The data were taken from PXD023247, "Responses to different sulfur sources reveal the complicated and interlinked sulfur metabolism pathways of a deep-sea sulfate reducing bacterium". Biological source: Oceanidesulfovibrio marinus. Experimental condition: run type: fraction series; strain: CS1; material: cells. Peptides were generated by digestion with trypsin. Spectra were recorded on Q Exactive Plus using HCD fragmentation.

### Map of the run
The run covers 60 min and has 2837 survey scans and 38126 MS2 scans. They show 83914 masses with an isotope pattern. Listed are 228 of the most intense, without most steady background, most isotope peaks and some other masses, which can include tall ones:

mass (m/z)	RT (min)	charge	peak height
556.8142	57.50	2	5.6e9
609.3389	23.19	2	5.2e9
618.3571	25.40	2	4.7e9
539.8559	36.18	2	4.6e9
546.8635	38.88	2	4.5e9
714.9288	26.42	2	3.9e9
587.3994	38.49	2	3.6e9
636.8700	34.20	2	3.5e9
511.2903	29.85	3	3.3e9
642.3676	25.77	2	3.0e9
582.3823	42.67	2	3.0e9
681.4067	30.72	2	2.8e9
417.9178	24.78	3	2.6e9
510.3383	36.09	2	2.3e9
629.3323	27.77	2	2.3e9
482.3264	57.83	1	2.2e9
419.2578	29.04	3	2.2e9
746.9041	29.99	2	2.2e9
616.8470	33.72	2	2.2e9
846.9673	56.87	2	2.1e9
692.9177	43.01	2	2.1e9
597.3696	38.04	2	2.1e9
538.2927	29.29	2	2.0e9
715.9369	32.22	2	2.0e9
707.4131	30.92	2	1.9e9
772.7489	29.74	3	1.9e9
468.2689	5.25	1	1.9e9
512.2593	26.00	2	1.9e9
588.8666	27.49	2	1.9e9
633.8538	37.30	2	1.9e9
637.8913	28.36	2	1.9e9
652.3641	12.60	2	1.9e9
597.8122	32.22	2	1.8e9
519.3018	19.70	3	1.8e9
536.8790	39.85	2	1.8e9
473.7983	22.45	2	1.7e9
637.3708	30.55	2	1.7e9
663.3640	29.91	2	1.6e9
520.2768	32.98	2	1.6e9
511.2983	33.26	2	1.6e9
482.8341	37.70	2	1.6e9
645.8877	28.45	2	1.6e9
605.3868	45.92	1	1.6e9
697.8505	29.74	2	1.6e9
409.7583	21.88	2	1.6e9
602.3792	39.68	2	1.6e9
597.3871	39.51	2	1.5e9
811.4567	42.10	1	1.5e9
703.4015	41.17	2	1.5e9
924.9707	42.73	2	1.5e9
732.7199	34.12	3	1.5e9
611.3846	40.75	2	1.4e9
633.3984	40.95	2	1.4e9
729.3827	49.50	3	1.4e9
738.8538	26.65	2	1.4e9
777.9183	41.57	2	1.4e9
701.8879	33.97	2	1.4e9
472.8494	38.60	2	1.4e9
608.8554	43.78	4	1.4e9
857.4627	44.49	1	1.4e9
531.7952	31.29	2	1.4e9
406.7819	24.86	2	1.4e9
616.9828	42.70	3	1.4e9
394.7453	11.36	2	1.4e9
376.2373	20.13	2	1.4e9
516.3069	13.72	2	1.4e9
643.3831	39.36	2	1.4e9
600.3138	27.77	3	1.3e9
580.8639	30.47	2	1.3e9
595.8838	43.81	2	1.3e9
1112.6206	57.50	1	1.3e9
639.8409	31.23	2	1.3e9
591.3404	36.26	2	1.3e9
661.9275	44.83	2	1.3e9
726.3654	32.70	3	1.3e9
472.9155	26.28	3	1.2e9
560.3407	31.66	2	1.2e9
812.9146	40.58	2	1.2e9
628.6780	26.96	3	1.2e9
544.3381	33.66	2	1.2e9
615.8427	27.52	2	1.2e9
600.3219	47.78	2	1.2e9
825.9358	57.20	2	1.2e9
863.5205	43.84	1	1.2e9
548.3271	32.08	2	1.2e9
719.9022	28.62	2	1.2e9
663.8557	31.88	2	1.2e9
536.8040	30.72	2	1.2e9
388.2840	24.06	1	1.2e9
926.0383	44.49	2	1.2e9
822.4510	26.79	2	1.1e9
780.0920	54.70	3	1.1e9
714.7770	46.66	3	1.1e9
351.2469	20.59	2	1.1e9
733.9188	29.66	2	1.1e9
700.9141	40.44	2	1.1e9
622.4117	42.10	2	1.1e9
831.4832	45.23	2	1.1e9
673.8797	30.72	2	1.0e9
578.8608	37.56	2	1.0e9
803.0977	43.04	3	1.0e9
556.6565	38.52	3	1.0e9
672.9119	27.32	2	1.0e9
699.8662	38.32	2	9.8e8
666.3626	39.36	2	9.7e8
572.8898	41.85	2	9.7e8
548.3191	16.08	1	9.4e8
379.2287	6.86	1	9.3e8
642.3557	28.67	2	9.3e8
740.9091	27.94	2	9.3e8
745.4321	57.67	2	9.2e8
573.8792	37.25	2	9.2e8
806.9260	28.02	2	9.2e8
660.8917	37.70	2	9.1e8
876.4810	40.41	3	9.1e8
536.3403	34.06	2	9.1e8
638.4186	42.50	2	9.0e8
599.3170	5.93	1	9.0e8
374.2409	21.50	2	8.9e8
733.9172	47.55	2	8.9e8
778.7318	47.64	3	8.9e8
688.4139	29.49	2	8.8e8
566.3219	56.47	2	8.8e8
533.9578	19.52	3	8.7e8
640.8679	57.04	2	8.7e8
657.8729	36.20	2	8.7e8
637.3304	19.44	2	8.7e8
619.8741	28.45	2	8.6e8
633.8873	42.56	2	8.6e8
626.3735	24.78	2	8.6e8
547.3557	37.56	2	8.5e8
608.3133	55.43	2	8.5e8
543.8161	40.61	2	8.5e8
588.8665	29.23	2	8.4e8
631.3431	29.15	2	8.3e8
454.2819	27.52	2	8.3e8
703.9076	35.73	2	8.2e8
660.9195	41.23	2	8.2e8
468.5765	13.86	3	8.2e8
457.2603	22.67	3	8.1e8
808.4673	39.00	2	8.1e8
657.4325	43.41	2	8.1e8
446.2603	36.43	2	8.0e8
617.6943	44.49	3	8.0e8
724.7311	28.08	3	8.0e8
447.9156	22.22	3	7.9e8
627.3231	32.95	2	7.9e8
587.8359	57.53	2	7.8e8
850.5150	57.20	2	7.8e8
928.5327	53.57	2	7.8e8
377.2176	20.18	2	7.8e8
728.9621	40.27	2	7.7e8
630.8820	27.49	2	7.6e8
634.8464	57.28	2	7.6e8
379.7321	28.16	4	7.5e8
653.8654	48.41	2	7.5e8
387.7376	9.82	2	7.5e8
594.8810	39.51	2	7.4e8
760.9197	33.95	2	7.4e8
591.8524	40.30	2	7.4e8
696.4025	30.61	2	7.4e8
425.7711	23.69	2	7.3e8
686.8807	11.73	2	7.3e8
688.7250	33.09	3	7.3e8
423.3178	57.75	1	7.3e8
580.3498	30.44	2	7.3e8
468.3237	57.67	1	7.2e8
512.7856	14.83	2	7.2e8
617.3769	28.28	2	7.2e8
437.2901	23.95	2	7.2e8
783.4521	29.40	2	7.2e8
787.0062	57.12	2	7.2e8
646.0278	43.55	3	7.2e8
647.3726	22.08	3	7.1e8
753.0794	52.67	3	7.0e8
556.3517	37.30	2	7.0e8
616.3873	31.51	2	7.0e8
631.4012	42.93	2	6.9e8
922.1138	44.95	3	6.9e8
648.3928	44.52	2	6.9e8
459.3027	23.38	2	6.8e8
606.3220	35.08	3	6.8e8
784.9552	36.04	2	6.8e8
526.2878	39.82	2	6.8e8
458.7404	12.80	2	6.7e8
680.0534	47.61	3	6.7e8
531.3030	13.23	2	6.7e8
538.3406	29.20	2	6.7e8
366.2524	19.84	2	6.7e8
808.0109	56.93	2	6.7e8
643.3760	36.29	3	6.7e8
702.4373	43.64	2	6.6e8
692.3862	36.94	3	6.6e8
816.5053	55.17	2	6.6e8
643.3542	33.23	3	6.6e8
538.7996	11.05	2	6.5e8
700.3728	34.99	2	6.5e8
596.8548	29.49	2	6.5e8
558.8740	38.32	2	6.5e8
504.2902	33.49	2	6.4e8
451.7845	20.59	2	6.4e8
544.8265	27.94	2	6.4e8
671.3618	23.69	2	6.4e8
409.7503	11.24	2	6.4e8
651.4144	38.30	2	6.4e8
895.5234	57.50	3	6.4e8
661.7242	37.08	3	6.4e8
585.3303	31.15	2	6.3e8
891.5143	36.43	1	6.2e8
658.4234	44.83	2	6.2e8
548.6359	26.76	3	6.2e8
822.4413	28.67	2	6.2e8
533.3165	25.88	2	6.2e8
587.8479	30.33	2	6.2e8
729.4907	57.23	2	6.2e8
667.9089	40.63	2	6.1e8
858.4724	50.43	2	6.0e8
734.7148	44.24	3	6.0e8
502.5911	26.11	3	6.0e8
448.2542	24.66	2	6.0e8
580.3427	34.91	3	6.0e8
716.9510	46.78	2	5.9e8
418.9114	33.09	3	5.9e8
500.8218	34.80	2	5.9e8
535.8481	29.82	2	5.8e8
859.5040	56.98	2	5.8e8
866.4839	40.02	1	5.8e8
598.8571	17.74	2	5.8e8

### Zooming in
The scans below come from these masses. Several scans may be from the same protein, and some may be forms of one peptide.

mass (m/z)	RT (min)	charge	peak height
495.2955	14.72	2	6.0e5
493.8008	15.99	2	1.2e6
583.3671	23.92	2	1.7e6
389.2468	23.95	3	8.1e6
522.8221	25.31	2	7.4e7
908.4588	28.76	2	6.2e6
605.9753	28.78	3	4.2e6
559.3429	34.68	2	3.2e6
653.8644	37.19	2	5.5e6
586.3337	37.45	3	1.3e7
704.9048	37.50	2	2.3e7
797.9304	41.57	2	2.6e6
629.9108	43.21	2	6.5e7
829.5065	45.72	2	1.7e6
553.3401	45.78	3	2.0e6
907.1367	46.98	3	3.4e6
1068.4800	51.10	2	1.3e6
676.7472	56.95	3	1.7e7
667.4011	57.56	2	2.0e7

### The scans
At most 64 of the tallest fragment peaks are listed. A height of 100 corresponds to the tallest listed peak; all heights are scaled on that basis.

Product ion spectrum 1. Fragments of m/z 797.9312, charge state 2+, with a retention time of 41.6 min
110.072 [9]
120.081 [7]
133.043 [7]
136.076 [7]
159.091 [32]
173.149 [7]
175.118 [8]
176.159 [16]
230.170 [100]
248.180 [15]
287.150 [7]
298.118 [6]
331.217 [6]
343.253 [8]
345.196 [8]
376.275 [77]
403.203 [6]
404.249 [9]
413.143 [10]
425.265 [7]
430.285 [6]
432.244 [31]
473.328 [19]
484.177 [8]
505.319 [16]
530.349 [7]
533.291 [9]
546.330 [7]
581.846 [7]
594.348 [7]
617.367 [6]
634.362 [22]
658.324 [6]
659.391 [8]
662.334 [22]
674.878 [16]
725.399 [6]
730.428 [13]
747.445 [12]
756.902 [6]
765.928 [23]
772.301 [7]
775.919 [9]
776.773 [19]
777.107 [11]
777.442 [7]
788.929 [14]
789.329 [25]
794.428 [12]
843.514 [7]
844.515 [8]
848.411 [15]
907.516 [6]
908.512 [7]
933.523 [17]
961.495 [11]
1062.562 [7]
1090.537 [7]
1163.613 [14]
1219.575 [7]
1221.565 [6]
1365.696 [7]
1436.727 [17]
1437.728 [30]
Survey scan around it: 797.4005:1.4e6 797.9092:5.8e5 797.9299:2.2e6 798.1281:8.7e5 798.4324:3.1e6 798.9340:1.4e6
Peptide candidates: {"[+229.1629]-W[+15.9949]TEWIEEK[+229.1629]": 0.90}
From: Peroxiredoxin (DQK91_00535, A0A6P1ZPG7)
Fragment ions:
230.170  whole tag
376.275  y1
159.091  imm. W
432.244  b1
662.334  b3
634.362  y3
933.523  y5
505.319  y2
848.411  b4
1163.613  y7
788.929  p-H2O^2
747.445  y4
961.495  b5
404.249  a1
533.291  b2
1090.537  b6
1062.562  y6
1219.575  b7

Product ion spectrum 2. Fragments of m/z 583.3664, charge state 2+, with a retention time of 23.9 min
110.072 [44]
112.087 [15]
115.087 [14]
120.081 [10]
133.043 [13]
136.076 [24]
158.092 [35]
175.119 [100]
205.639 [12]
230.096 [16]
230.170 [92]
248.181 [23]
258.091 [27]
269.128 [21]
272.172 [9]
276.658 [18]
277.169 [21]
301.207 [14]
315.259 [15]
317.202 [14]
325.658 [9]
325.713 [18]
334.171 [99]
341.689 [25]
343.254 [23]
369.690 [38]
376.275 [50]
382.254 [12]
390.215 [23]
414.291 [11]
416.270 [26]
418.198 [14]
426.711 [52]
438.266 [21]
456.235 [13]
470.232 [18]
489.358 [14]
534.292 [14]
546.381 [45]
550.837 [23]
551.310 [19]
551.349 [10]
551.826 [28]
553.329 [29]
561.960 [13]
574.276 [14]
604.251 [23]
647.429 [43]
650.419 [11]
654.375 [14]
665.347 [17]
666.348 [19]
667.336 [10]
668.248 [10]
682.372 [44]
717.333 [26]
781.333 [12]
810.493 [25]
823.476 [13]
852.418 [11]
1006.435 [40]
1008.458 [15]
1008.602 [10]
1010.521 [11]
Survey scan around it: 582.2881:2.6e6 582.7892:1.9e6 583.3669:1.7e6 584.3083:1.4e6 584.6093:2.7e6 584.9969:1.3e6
Peptide candidates: {"[+229.1629]-LAHVIVER": 0.99}
From: Selenocysteine-specific elongation factor (selB, A0A6P1ZIN4)
Fragment ions:
175.119  y1
230.170  whole tag
110.072  imm. H
158.092  y1-NH3
343.254  b1
325.713  b4^2
112.087  imm. R-NH3
315.259  a1
823.476  y7
382.254  b5^2
650.419  b4
414.291  b2
551.349  b3
Looks chimeric with: [+229.1629]-AHNDANILC[+57.0215]M[+15.9949]GER (3+, m/z 582.62): b2 438.266, b4 667.336, y5 668.248, y6 781.333, b6 852.418, y8 1008.458

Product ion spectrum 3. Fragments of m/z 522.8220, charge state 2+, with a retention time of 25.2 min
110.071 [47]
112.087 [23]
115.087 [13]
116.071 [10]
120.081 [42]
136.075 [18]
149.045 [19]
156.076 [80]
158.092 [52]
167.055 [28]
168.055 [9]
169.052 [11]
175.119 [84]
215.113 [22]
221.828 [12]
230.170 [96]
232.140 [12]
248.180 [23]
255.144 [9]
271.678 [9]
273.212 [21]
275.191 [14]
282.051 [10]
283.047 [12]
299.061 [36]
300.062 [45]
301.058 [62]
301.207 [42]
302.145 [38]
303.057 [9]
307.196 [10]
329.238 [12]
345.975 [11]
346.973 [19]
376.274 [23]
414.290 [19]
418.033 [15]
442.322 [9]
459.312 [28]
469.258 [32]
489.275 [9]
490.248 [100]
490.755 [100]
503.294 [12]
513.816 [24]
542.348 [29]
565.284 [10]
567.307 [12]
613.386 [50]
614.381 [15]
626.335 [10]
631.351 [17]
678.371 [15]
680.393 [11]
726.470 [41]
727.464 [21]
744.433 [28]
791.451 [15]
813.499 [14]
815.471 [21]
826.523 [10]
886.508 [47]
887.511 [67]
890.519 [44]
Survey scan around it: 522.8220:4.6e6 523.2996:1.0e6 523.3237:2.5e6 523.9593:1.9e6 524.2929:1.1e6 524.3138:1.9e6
Peptide candidates: {"[+229.1629]-ALQALSGR": 0.99}
From: Selenocysteine-specific elongation factor (selB, A0A6P1ZIN4)
Fragment ions:
230.170  whole tag
175.119  y1
158.092  y1-NH3
613.386  b4
301.207  b1
726.470  b5
302.145  y3-NH3
542.348  b3
744.433  y7
513.816  p-H2O^2
112.087  imm. R-NH3
215.113  y2-NH3
273.212  a1
414.290  b2
631.351  y6
813.499  b6
232.140  y2
503.294  y5

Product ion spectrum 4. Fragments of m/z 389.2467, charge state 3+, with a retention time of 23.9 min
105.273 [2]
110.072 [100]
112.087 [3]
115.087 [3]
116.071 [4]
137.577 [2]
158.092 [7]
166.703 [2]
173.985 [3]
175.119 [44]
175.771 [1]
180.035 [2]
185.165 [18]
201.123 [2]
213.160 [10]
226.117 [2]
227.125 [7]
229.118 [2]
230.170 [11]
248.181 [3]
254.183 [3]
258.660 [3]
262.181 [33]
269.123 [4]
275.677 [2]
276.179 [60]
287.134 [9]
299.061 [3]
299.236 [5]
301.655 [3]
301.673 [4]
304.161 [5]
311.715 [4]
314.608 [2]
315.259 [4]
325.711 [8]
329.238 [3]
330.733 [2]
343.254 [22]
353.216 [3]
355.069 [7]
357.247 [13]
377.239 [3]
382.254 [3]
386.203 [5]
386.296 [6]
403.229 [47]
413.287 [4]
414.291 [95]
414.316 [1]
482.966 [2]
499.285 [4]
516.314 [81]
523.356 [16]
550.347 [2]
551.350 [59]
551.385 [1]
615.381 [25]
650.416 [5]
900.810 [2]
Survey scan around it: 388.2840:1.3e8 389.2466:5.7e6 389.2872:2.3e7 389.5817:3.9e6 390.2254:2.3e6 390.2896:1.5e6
Same neutral mass as scan 2, at another charge and at about the same time. Shared peaks include that scan's b1, b2, b3, b4, b4^2, b5^2 and y1.
Peptide candidates: {"[+229.1629]-LAHVIVER": 0.99}
From: Selenocysteine-specific elongation factor (selB, A0A6P1ZIN4)
Fragment ions:
110.072  imm. H
414.291  b2
516.314  y4
276.179  b3^2
551.350  b3
403.229  y3
175.119  y1
615.381  y5
343.254  b1
185.165  int VI-CO
523.356  a3
230.170  whole tag
213.160  int VI
287.134  y2-NH3
325.711  b4^2
158.092  y1-NH3
386.296  a2
304.161  y2
386.203  y3-NH3
650.416  b4
315.259  a1
499.285  y4-NH3
112.087  imm. R-NH3
382.254  b5^2
258.660  y4^2
229.118  int VE
201.123  int VE-CO

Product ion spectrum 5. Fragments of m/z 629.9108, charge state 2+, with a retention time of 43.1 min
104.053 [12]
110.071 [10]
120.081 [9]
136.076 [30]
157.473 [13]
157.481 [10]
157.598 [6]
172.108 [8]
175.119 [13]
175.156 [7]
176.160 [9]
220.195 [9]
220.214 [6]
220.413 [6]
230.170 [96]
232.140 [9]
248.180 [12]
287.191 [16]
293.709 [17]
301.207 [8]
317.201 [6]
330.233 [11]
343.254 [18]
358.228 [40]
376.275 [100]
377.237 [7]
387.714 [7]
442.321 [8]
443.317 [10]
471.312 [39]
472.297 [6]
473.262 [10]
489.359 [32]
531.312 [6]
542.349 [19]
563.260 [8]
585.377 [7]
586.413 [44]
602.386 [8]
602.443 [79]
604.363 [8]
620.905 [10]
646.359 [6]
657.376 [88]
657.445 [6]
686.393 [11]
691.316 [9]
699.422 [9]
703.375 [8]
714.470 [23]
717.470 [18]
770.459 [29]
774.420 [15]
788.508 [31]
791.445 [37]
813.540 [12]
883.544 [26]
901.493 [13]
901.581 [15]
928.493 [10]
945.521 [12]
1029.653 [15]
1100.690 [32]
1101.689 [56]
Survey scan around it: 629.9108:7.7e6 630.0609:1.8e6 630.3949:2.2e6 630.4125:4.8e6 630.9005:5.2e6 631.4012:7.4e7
Peptide candidates: {"[+229.1629]-GAIADLIK[+229.1629]": 0.99}
From: Selenocysteine-specific elongation factor (selB, A0A6P1ZIN4)
Fragment ions:
376.275  y1
230.170  whole tag
657.376  b5
602.443  y3
358.228  b2
471.312  b3
489.359  y2
788.508  y5
770.459  b6
883.544  b7
542.349  b4
717.470  y4
287.191  b1
330.233  a2
443.317  a3
620.905  p-H2O^2

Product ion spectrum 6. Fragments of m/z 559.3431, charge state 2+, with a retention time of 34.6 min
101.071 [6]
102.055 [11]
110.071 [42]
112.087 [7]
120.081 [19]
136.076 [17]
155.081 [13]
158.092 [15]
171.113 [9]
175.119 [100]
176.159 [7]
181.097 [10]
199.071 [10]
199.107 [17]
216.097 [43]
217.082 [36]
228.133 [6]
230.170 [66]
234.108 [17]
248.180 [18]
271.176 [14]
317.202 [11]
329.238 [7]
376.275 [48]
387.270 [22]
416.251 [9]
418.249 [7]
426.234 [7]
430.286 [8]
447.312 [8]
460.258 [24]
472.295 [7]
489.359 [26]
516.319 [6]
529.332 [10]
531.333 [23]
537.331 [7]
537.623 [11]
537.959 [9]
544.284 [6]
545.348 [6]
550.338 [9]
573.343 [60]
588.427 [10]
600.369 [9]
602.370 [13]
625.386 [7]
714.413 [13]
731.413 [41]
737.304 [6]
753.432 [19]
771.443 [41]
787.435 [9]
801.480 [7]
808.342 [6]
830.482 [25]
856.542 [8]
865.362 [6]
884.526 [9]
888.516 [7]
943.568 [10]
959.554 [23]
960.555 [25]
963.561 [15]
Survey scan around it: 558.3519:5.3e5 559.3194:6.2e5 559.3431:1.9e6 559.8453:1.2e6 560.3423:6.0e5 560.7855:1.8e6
Peptide candidates: {"[+229.1629]-STLAEVLR": 0.99}
From: 2Fe-2S iron-sulfur cluster binding domain-containing protein (DQK91_05650, A0A6P1ZHU1)
Fragment ions:
175.119  y1
230.170  whole tag
731.413  b5
830.482  b6
531.333  b3
387.270  y3
158.092  y1-NH3
271.176  y2-NH3
602.370  b4
317.202  b1
102.055  imm. E
943.568  b7
550.338  p-H2O^2
112.087  imm. R-NH3
801.480  y7
418.249  b2

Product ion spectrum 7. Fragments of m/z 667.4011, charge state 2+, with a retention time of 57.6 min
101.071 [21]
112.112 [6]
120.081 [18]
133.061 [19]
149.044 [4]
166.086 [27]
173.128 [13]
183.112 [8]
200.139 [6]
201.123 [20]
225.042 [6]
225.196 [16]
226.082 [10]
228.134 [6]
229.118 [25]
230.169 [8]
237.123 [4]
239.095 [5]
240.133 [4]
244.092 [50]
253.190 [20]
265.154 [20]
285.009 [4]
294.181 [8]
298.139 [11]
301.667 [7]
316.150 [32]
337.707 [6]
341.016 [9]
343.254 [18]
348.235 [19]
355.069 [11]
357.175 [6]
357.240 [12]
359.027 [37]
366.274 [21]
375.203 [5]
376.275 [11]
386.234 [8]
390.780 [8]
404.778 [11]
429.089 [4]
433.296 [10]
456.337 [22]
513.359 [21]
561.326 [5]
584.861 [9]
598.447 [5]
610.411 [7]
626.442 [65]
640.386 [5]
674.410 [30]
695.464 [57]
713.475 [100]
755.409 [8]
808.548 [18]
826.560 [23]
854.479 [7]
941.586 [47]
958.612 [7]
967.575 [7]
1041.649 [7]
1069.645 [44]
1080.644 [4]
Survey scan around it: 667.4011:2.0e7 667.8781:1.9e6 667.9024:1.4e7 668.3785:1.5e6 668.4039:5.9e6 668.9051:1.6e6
Peptide candidates: {"[+229.1629]-LIGLSIDQVF": 0.99}
From: Peroxiredoxin (DQK91_00535, A0A6P1ZPG7)
Fragment ions:
713.475  b5
626.442  b4
695.464  b5-H2O
244.092  int DQ
941.586  b7
1069.645  b8
316.150  int SID
166.086  y1
229.118  int ID
826.560  b6
456.337  b2
513.359  b3
101.071  imm. Q
265.154  y2
201.123  int LS
808.548  b6-H2O
343.254  b1
120.081  imm. F
173.128  int LS-CO
298.139  int SID-H2O
183.112  int LS-H2O
230.169  whole tag
1041.649  a8
200.139  int QV-CO
357.175  int IDQ
228.134  int QV
598.447  a4
375.203  y3-H2O

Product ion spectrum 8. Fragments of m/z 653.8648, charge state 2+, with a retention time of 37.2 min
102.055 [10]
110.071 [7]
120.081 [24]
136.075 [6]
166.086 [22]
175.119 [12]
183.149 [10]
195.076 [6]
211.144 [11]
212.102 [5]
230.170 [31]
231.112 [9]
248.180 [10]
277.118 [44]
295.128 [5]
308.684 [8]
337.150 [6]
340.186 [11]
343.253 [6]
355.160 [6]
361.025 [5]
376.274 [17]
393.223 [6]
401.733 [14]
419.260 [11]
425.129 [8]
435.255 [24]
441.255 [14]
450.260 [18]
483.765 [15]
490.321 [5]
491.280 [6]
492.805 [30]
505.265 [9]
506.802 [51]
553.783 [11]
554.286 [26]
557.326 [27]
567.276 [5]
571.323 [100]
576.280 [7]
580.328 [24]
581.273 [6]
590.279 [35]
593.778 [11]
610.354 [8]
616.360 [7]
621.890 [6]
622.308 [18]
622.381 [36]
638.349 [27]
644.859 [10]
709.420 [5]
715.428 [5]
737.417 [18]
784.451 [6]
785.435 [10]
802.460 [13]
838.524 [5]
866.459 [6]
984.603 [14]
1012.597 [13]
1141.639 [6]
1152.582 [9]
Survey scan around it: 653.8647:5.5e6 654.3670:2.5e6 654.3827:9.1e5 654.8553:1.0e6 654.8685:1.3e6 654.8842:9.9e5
Peptide candidates: unassigned

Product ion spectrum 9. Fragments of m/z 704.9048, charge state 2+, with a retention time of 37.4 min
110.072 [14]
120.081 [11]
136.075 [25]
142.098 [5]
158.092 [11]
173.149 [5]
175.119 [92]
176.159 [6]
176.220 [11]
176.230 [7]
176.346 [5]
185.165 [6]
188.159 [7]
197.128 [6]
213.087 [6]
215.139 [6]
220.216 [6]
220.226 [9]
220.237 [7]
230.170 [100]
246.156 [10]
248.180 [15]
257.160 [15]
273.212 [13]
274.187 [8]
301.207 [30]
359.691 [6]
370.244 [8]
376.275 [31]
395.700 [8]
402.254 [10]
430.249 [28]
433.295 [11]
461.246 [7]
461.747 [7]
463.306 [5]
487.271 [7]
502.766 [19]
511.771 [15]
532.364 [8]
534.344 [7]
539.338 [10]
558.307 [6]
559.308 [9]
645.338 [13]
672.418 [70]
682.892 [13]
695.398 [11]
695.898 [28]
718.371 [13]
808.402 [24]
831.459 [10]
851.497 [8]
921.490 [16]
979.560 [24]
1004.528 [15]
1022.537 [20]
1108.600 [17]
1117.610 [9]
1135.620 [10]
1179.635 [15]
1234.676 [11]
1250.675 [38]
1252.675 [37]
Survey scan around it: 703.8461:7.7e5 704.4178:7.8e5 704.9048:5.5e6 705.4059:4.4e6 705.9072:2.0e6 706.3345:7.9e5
Peptide candidates: {"[+229.1629]-AEGASYLTLVR": 0.99}
From: SnoaL-like domain-containing protein (E8L03_19715, A0ABX6NK71)
Fragment ions:
230.170  whole tag
175.119  y1
301.207  b1
695.898  p-H2O^2
430.249  b2
136.075  imm. Y
808.402  b6
979.560  y9
1022.537  b8
1108.600  y10
921.490  b7
257.160  y2-NH3
1004.528  b8-H2O
273.212  a1
645.338  b5
158.092  y1-NH3
1234.676  b10
1135.620  b9
402.254  a2
1117.610  b9-H2O
851.497  y7
274.187  y2
370.244  y3-NH3
487.271  b3
558.307  b4
215.139  int LT
197.128  int LT-H2O

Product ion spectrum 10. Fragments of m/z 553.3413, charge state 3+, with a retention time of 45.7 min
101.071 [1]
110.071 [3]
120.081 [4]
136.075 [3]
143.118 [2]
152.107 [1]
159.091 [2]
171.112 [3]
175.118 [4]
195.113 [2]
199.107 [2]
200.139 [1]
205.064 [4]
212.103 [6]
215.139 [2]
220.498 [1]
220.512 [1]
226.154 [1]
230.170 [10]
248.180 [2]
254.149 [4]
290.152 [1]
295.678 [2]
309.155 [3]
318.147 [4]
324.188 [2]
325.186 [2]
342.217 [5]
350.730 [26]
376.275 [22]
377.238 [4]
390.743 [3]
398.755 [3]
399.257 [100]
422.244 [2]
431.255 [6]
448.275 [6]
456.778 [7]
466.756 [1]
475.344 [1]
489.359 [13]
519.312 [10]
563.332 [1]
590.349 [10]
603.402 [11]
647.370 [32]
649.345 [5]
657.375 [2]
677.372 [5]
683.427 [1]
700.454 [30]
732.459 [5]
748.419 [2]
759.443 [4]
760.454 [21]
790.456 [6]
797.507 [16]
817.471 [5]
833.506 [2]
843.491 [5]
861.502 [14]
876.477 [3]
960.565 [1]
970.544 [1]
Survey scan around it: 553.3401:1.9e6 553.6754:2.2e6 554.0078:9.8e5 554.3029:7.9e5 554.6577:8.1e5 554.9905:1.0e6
Peptide candidates: {"[+229.1629]-FAAAGLTPPNLK[+229.1629]": 0.99}
From: Selenocysteine-specific elongation factor (selB, A0A6P1ZIN4)
Fragment ions:
399.257  y5^2
647.370  b5
700.454  y4
350.730  y4^2
376.275  y1
760.454  b6
797.507  y5
861.502  b7
489.359  y2
603.402  y3
230.170  whole tag
590.349  b4
519.312  b3
212.103  int PN
448.275  b2
732.459  a6
342.217  y4-NH3^2
843.491  b7-H2O
120.081  imm. F
377.238  b1
390.743  y5-NH3^2
309.155  int PPN
171.112  int GL
833.506  a7
215.139  int LT
325.186  int PNL
195.113  int PP
143.118  int GL-CO
199.107  int TP
683.427  y4-NH3

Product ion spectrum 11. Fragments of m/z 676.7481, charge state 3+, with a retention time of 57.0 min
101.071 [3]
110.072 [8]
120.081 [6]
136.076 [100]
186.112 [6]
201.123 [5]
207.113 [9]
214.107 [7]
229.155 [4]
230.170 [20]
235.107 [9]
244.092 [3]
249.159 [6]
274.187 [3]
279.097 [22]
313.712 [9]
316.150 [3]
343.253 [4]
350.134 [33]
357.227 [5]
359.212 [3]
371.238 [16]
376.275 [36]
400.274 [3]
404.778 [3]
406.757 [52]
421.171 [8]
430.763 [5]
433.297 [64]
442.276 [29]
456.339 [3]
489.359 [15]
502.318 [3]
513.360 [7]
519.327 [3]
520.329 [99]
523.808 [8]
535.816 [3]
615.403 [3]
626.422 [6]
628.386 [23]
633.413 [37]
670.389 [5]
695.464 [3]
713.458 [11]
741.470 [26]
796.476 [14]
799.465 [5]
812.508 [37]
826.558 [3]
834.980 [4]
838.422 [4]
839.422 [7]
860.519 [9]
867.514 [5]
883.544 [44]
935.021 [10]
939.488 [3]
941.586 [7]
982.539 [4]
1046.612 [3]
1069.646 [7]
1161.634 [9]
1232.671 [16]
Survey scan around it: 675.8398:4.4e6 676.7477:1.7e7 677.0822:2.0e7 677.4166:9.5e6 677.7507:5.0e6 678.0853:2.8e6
Compared with scan 7, the neutral mass is about 694.43 Da heavier. Recurring here: that scan's b1, b2, b3, b6, b7 and b8. Moved by the same mass: scan 7's y1 to 860.519 (y5 here).
Peptide candidates: {"[+229.1629]-LIGLSIDQVFSHIK[+229.1629]": 0.99}
From: Peroxiredoxin (DQK91_00535, A0A6P1ZPG7)
Fragment ions:
376.275  y1
230.170  whole tag
489.359  y2
313.712  y3^2
860.519  y5
110.072  imm. H
1069.646  b8
941.586  b7
513.360  b3
626.422  y3
120.081  imm. F
357.227  y4^2
430.763  y5^2
834.980  y13-NH3^2
343.253  b1
535.816  y7-NH3^2
826.558  b6
456.339  b2
101.071  imm. Q
695.464  b5-H2O

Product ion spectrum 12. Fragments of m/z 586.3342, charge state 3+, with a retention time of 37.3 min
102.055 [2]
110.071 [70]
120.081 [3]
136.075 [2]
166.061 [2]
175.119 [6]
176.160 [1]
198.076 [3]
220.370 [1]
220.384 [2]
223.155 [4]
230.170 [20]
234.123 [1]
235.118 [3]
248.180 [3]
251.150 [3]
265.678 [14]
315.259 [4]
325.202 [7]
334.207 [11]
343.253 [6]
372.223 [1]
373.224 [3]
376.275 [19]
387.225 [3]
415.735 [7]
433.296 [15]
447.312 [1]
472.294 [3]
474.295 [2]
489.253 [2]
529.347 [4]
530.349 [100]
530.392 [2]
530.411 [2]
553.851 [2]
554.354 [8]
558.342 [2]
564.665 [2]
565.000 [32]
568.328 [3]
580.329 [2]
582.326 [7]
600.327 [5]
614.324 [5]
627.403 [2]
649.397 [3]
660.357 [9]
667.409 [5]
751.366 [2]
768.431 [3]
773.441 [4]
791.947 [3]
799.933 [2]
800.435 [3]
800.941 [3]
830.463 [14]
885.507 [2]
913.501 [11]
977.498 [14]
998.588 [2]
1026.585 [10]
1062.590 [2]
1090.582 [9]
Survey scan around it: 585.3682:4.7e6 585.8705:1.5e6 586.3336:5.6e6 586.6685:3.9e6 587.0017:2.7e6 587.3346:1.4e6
Peptide candidates: {"[+229.1629]-IGMELGM[+15.9949]IHPGK[+229.1629]": 0.99}
From: Peroxiredoxin (DQK91_00535, A0A6P1ZPG7)
Fragment ions:
530.349  y3
110.071  imm. H
565.000  p-CH4SO^3
230.170  whole tag
376.275  y1
433.296  y2
265.678  y3^2
977.498  b7
830.463  b6
913.501  b7-CH4SO
334.207  y4^2
1026.585  b8-CH4SO
660.357  b4
1090.582  b8
343.253  b1
614.324  b9^2
667.409  y4
315.259  a1
223.155  int IH-CO
773.441  b5
649.397  y4-H2O
235.118  int HP
251.150  int IH
580.329  p-H2O^3
1062.590  a8
102.055  imm. E

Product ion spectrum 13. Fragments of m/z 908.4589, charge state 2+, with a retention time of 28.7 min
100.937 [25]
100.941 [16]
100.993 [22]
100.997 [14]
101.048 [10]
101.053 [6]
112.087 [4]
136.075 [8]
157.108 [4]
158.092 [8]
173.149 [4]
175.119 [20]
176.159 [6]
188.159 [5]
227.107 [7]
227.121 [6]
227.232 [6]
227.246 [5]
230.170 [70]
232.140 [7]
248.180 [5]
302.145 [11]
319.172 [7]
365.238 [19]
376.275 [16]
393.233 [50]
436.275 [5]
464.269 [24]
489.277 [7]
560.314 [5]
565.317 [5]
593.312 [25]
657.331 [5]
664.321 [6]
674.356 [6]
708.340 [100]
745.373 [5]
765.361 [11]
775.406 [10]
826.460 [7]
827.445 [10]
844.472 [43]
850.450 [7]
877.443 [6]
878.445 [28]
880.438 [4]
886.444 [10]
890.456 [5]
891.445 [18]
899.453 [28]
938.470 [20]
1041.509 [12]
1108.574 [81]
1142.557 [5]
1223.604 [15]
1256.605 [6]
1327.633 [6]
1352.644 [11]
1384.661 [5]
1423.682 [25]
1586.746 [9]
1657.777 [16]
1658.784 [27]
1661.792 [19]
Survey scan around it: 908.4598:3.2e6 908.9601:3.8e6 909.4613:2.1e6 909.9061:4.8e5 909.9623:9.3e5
Peptide candidates: {"[+229.1629]-YAEDGIYTNAGLSGR": 0.99}
From: ATP-binding protein (E8L03_12860, A0ABX6NI81)
Fragment ions:
708.340  b4
1108.574  y11
230.170  whole tag
393.233  b1
899.453  p-H2O^2
878.445  b6
593.312  b3
1423.682  y14
464.269  b2
938.470  y9
175.119  y1
365.238  a1
1223.604  y12
1041.509  b7
302.145  y3-NH3
765.361  b5
1352.644  y13
775.406  y8
158.092  y1-NH3
136.075  imm. Y
850.450  a6
319.172  y3
489.277  y5
232.140  y2
674.356  y7
1256.605  b9
1327.633  b10
436.275  a2
560.314  y6
1384.661  b11
565.317  a3
1142.557  b8
657.331  y7-NH3
112.087  imm. R-NH3
157.108  y1-H2O

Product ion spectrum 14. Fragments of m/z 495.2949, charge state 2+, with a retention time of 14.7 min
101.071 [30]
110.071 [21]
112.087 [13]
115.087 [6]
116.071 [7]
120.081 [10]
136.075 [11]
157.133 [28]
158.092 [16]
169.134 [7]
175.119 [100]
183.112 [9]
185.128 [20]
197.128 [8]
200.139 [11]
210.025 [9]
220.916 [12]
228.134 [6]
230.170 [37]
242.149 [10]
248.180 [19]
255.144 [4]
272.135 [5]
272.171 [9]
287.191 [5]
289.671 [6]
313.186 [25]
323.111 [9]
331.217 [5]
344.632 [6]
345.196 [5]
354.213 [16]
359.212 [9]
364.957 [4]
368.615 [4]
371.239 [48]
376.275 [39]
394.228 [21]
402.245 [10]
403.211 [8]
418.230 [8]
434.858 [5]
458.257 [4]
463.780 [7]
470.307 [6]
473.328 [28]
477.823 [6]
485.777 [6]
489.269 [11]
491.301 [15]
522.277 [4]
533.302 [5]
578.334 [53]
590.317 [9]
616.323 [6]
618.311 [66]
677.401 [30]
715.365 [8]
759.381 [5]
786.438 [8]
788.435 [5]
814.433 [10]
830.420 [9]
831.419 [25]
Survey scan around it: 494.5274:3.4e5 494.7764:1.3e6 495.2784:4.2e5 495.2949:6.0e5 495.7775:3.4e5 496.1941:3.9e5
Peptide candidates: {"ALQVSDK[+229.1629]": 0.98}
From: Peroxiredoxin (DQK91_00535, A0A6P1ZPG7)
Fragment ions:
578.334  y3
376.275  y1
230.170  whole tag
101.071  imm. Q
677.401  y4
157.133  a2
313.186  b3
394.228  y5-H2O^2
185.128  b2
491.301  y2
788.435  y5-NH3

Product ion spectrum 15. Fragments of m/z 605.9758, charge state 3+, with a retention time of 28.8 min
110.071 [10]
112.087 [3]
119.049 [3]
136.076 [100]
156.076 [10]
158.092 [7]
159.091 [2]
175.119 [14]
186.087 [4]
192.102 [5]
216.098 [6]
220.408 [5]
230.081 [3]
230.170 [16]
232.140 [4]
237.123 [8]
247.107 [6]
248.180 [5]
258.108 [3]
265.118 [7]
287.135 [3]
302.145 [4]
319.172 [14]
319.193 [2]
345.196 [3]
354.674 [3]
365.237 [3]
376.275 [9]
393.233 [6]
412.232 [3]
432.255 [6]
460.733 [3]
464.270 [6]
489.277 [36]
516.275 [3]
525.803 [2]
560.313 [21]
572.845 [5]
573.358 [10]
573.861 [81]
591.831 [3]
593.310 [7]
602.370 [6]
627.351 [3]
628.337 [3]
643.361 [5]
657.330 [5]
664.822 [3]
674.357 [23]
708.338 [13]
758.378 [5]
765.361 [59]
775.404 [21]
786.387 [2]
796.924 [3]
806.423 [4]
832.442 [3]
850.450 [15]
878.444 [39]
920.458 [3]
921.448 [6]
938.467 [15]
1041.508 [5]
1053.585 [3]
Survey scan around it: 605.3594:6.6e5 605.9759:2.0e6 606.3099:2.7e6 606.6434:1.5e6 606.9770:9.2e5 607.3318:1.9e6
The same neutral mass as scan 13, in a different charge state and at about the same time. Recurring here: that scan's y1, y2, y3, y5, y6, y7, y8 and y9.
Peptide candidates: {"[+229.1629]-YAEDGIYTNAGLSGR": 0.99}
From: ATP-binding protein (E8L03_12860, A0ABX6NI81)
Fragment ions:
136.076  imm. Y
765.361  b5
878.444  b6
489.277  y5
674.357  y7
775.404  y8
560.313  y6
230.170  whole tag
938.467  y9
850.450  a6
175.119  y1
319.172  y3
708.338  b4
237.123  int YT-CO
158.092  y1-NH3
265.118  int YT
593.310  b3
393.233  b1
216.098  int TN
432.255  y4
464.270  b2
247.107  int YT-H2O
921.448  y9-NH3
758.378  y8-NH3
1041.508  b7
657.330  y7-NH3
232.140  y2
302.145  y3-NH3
186.087  int NA
920.458  y9-H2O
112.087  imm. R-NH3
365.237  a1
287.135  int TNA
460.733  y9-H2O^2

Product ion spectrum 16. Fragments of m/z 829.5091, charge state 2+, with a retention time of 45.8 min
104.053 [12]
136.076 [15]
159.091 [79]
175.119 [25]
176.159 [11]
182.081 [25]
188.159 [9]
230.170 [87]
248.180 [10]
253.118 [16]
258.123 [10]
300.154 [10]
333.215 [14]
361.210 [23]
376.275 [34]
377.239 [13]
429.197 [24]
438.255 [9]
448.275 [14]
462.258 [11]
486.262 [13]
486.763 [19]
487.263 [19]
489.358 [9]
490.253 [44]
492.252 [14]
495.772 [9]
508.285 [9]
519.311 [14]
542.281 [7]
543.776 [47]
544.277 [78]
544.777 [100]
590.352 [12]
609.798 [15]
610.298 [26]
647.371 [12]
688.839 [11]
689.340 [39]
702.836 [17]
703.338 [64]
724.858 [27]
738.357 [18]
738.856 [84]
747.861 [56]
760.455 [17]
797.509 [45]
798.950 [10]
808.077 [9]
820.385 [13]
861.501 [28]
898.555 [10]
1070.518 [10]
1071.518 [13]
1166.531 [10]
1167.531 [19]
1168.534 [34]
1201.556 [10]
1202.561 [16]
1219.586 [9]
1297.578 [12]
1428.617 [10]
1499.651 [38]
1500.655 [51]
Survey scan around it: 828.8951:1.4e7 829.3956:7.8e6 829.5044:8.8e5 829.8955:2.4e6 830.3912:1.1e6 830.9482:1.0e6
The same neutral mass as scan 10, at another charge and at about the same time. The peaks in common include that scan's b3, b4, b5, b6, b7, y1, y2 and y5.
Peptide candidates: {"[+229.1629]-FAAAGLTPPNLK[+229.1629]": 0.90}
From: Selenocysteine-specific elongation factor (selB, A0A6P1ZIN4)
Fragment ions:
230.170  whole tag
797.509  y5
376.275  y1
861.501  b7
760.455  b6
519.311  b3
448.275  b2
377.239  b1
647.371  b5
590.352  b4
898.555  y6
489.358  y2

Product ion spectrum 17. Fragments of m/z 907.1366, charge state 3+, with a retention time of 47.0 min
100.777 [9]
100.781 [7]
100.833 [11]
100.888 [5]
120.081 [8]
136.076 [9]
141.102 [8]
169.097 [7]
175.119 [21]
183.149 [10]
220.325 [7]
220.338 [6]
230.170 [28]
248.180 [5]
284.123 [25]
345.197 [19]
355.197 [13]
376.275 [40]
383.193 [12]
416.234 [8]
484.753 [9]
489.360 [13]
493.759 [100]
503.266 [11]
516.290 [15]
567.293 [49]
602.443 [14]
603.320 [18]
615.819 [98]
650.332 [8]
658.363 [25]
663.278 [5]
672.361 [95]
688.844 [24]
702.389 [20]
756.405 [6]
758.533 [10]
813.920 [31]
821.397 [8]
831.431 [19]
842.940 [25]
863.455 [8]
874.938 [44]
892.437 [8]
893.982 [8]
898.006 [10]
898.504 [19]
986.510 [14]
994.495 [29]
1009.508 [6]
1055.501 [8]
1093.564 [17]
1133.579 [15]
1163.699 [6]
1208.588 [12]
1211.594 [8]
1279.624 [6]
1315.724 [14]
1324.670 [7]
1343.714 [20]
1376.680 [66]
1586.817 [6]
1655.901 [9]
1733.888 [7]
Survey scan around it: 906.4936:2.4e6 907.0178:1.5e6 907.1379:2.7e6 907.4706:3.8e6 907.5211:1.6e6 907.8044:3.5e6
Peptide candidates: {"[+229.1629]-DRLEQDFPIPADVYEVSGNGIR": 0.99}
From: PilZ domain-containing protein (E8L03_04660, A0ABX6NDE7)
Fragment ions:
493.759  b6^2
615.819  b8^2
672.361  b9^2
1376.680  y13
567.293  b7^2
813.920  b12^2
994.495  y9
230.170  whole tag
284.123  int PAD
688.844  y13^2
175.119  y1
702.389  y7
1343.714  b9
831.431  y8
345.197  b1
603.320  y6
1093.564  y10
516.290  y5
1133.579  b7
1315.724  a9
986.510  b6
1208.588  y11
383.193  int PADV
136.076  imm. Y
484.753  b6-H2O^2
863.455  b13^2
120.081  imm. F
141.102  int PA-CO
1733.888  y16
169.097  int PA
1279.624  y12
1009.508  b15^2
1586.817  y15
756.405  b11^2
Looks chimeric with: [+229.1629]-DASFGNAYGVLIK[+229.1629] (2+, m/z 907.02): y1 376.275, b2 416.234, y2 489.360, b3 503.266, y3 602.443, b4 650.332, y5 758.533, b6 821.397, b7 892.437, b8 1055.501, y9 1163.699, b10 1211.594, b11 1324.670

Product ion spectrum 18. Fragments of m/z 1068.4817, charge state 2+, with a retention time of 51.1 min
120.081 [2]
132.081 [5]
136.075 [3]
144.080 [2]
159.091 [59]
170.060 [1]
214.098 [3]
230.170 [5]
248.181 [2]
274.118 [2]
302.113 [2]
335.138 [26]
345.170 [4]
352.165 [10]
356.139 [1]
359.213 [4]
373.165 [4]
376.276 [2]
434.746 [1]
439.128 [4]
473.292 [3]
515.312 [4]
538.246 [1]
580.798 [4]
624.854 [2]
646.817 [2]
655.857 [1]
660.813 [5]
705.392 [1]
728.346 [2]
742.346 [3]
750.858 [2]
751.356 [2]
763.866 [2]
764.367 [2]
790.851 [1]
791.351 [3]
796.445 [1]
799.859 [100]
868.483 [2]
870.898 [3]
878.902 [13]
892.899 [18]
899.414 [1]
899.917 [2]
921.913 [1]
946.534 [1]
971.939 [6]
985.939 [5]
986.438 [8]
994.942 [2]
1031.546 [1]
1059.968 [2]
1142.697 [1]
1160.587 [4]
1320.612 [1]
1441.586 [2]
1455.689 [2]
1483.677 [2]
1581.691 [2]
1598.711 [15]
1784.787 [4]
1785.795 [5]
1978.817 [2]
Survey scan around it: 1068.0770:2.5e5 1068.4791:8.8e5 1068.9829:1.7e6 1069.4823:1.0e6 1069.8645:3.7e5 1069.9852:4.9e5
Peptide candidates: {"[+229.1629]-ERPQQYEC[+57.0215]YDWWF": 0.99}
From: Peroxiredoxin (DQK91_00535, A0A6P1ZPG7)
Fragment ions:
799.859  b10^2
159.091  imm. W
892.899  b11^2
1598.711  b10
352.165  y2
986.438  b12^2 isotope
230.170  whole tag
1785.795  b11 isotope
660.813  b8^2
985.939  b12^2
373.165  int WW
345.170  int WW-CO
515.312  b2
359.213  b1
1784.787  b11
439.128  int C[+57.0215]YD
1160.587  b7
580.798  b7^2
742.346  b9^2
136.075  imm. Y
791.351  b10-NH3^2
120.081  imm. F
1059.968  p-NH3^2
302.113  int DW
1483.677  b9
868.483  b5
274.118  int DW-CO
1581.691  b10-NH3
1455.689  a9
790.851  b10-H2O^2
1031.546  b6
538.246  y3
1320.612  b8

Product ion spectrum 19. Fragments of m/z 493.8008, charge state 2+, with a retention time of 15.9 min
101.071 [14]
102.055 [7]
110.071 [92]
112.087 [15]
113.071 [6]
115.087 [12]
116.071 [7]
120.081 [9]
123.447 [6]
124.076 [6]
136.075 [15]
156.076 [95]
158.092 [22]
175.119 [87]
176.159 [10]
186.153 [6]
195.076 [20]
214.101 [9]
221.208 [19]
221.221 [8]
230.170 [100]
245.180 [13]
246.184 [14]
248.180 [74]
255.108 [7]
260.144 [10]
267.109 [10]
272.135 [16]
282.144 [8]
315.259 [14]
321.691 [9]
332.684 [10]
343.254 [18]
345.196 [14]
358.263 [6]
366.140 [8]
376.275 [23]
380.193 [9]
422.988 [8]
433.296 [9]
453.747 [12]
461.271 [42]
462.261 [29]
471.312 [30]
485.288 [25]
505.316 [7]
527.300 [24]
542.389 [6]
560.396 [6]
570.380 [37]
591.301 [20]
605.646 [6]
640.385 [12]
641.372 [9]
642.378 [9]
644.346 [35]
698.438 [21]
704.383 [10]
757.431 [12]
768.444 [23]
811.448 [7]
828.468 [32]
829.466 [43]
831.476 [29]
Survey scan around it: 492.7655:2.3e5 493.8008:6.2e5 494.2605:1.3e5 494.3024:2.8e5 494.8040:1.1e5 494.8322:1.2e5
Peptide candidates: {"[+229.1629]-LGAINNR": 0.95}
From: 2Fe-2S iron-sulfur cluster binding domain-containing protein (DQK91_05650, A0A6P1ZHU1)
Fragment ions:
230.170  whole tag
175.119  y1
644.346  y6
471.312  b3
485.288  p-NH3^2
158.092  y1-NH3
698.438  b5
343.254  b1
272.135  y2-NH3
112.087  imm. R-NH3
315.259  a1

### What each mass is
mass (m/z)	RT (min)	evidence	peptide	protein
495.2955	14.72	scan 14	ALQVSDK[+229.1629]	Peroxiredoxin (A0A6P1ZPG7)
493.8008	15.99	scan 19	[+229.1629]-LGAINNR	2Fe-2S iron-sulfur cluster binding domain-containing protein (A0A6P1ZHU1)
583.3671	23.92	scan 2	[+229.1629]-LAHVIVER	selB
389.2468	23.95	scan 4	[+229.1629]-LAHVIVER	selB
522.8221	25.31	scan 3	[+229.1629]-ALQALSGR	selB
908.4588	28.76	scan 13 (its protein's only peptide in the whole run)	[+229.1629]-YAEDGIYTNAGLSGR	ATP-binding protein (A0ABX6NI81) (rests on one peptide)
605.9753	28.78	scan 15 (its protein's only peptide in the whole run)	[+229.1629]-YAEDGIYTNAGLSGR	ATP-binding protein (A0ABX6NI81) (rests on one peptide)
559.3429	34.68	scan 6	[+229.1629]-STLAEVLR	2Fe-2S iron-sulfur cluster binding domain-containing protein (A0A6P1ZHU1)
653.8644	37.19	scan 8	no label	-
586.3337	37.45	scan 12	[+229.1629]-IGMELGM[+15.9949]IHPGK[+229.1629]	Peroxiredoxin (A0A6P1ZPG7)
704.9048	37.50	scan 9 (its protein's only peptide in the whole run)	[+229.1629]-AEGASYLTLVR	SnoaL-like domain-containing protein (A0ABX6NK71) (rests on one peptide)
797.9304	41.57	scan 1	[+229.1629]-W[+15.9949]TEWIEEK[+229.1629]	Peroxiredoxin (A0A6P1ZPG7)
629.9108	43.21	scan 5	[+229.1629]-GAIADLIK[+229.1629]	selB
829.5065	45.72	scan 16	[+229.1629]-FAAAGLTPPNLK[+229.1629]	selB
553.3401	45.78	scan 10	[+229.1629]-FAAAGLTPPNLK[+229.1629]	selB
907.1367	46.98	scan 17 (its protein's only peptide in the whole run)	[+229.1629]-DRLEQDFPIPADVYEVSGNGIR	PilZ domain-containing protein (A0ABX6NDE7) (rests on one peptide)
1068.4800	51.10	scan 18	[+229.1629]-ERPQQYEC[+57.0215]YDWWF	Peroxiredoxin (A0A6P1ZPG7)
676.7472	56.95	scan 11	[+229.1629]-LIGLSIDQVFSHIK[+229.1629]	Peroxiredoxin (A0A6P1ZPG7)
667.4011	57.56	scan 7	[+229.1629]-LIGLSIDQVF	Peroxiredoxin (A0A6P1ZPG7)

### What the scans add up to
- Scans 1, 7, 11, 12, 14 and 18: 6 peptides of Peroxiredoxin (DQK91_00535, A0A6P1ZPG7). These scans cover residues 70-91, 108-119, 159-165 and 197-209 of its 216 residues.
- Scans 2, 3, 4, 5, 10 and 16: 4 peptides of Selenocysteine-specific elongation factor (selB, A0A6P1ZIN4). These scans cover residues 166-173, 418-425, 485-492 and 530-541 of its 639 residues.
- Scans 6 and 19: 2 peptides of 2Fe-2S iron-sulfur cluster binding domain-containing protein (DQK91_05650, A0A6P1ZHU1). These scans cover residues 21-28 and 796-802 of its 911 residues.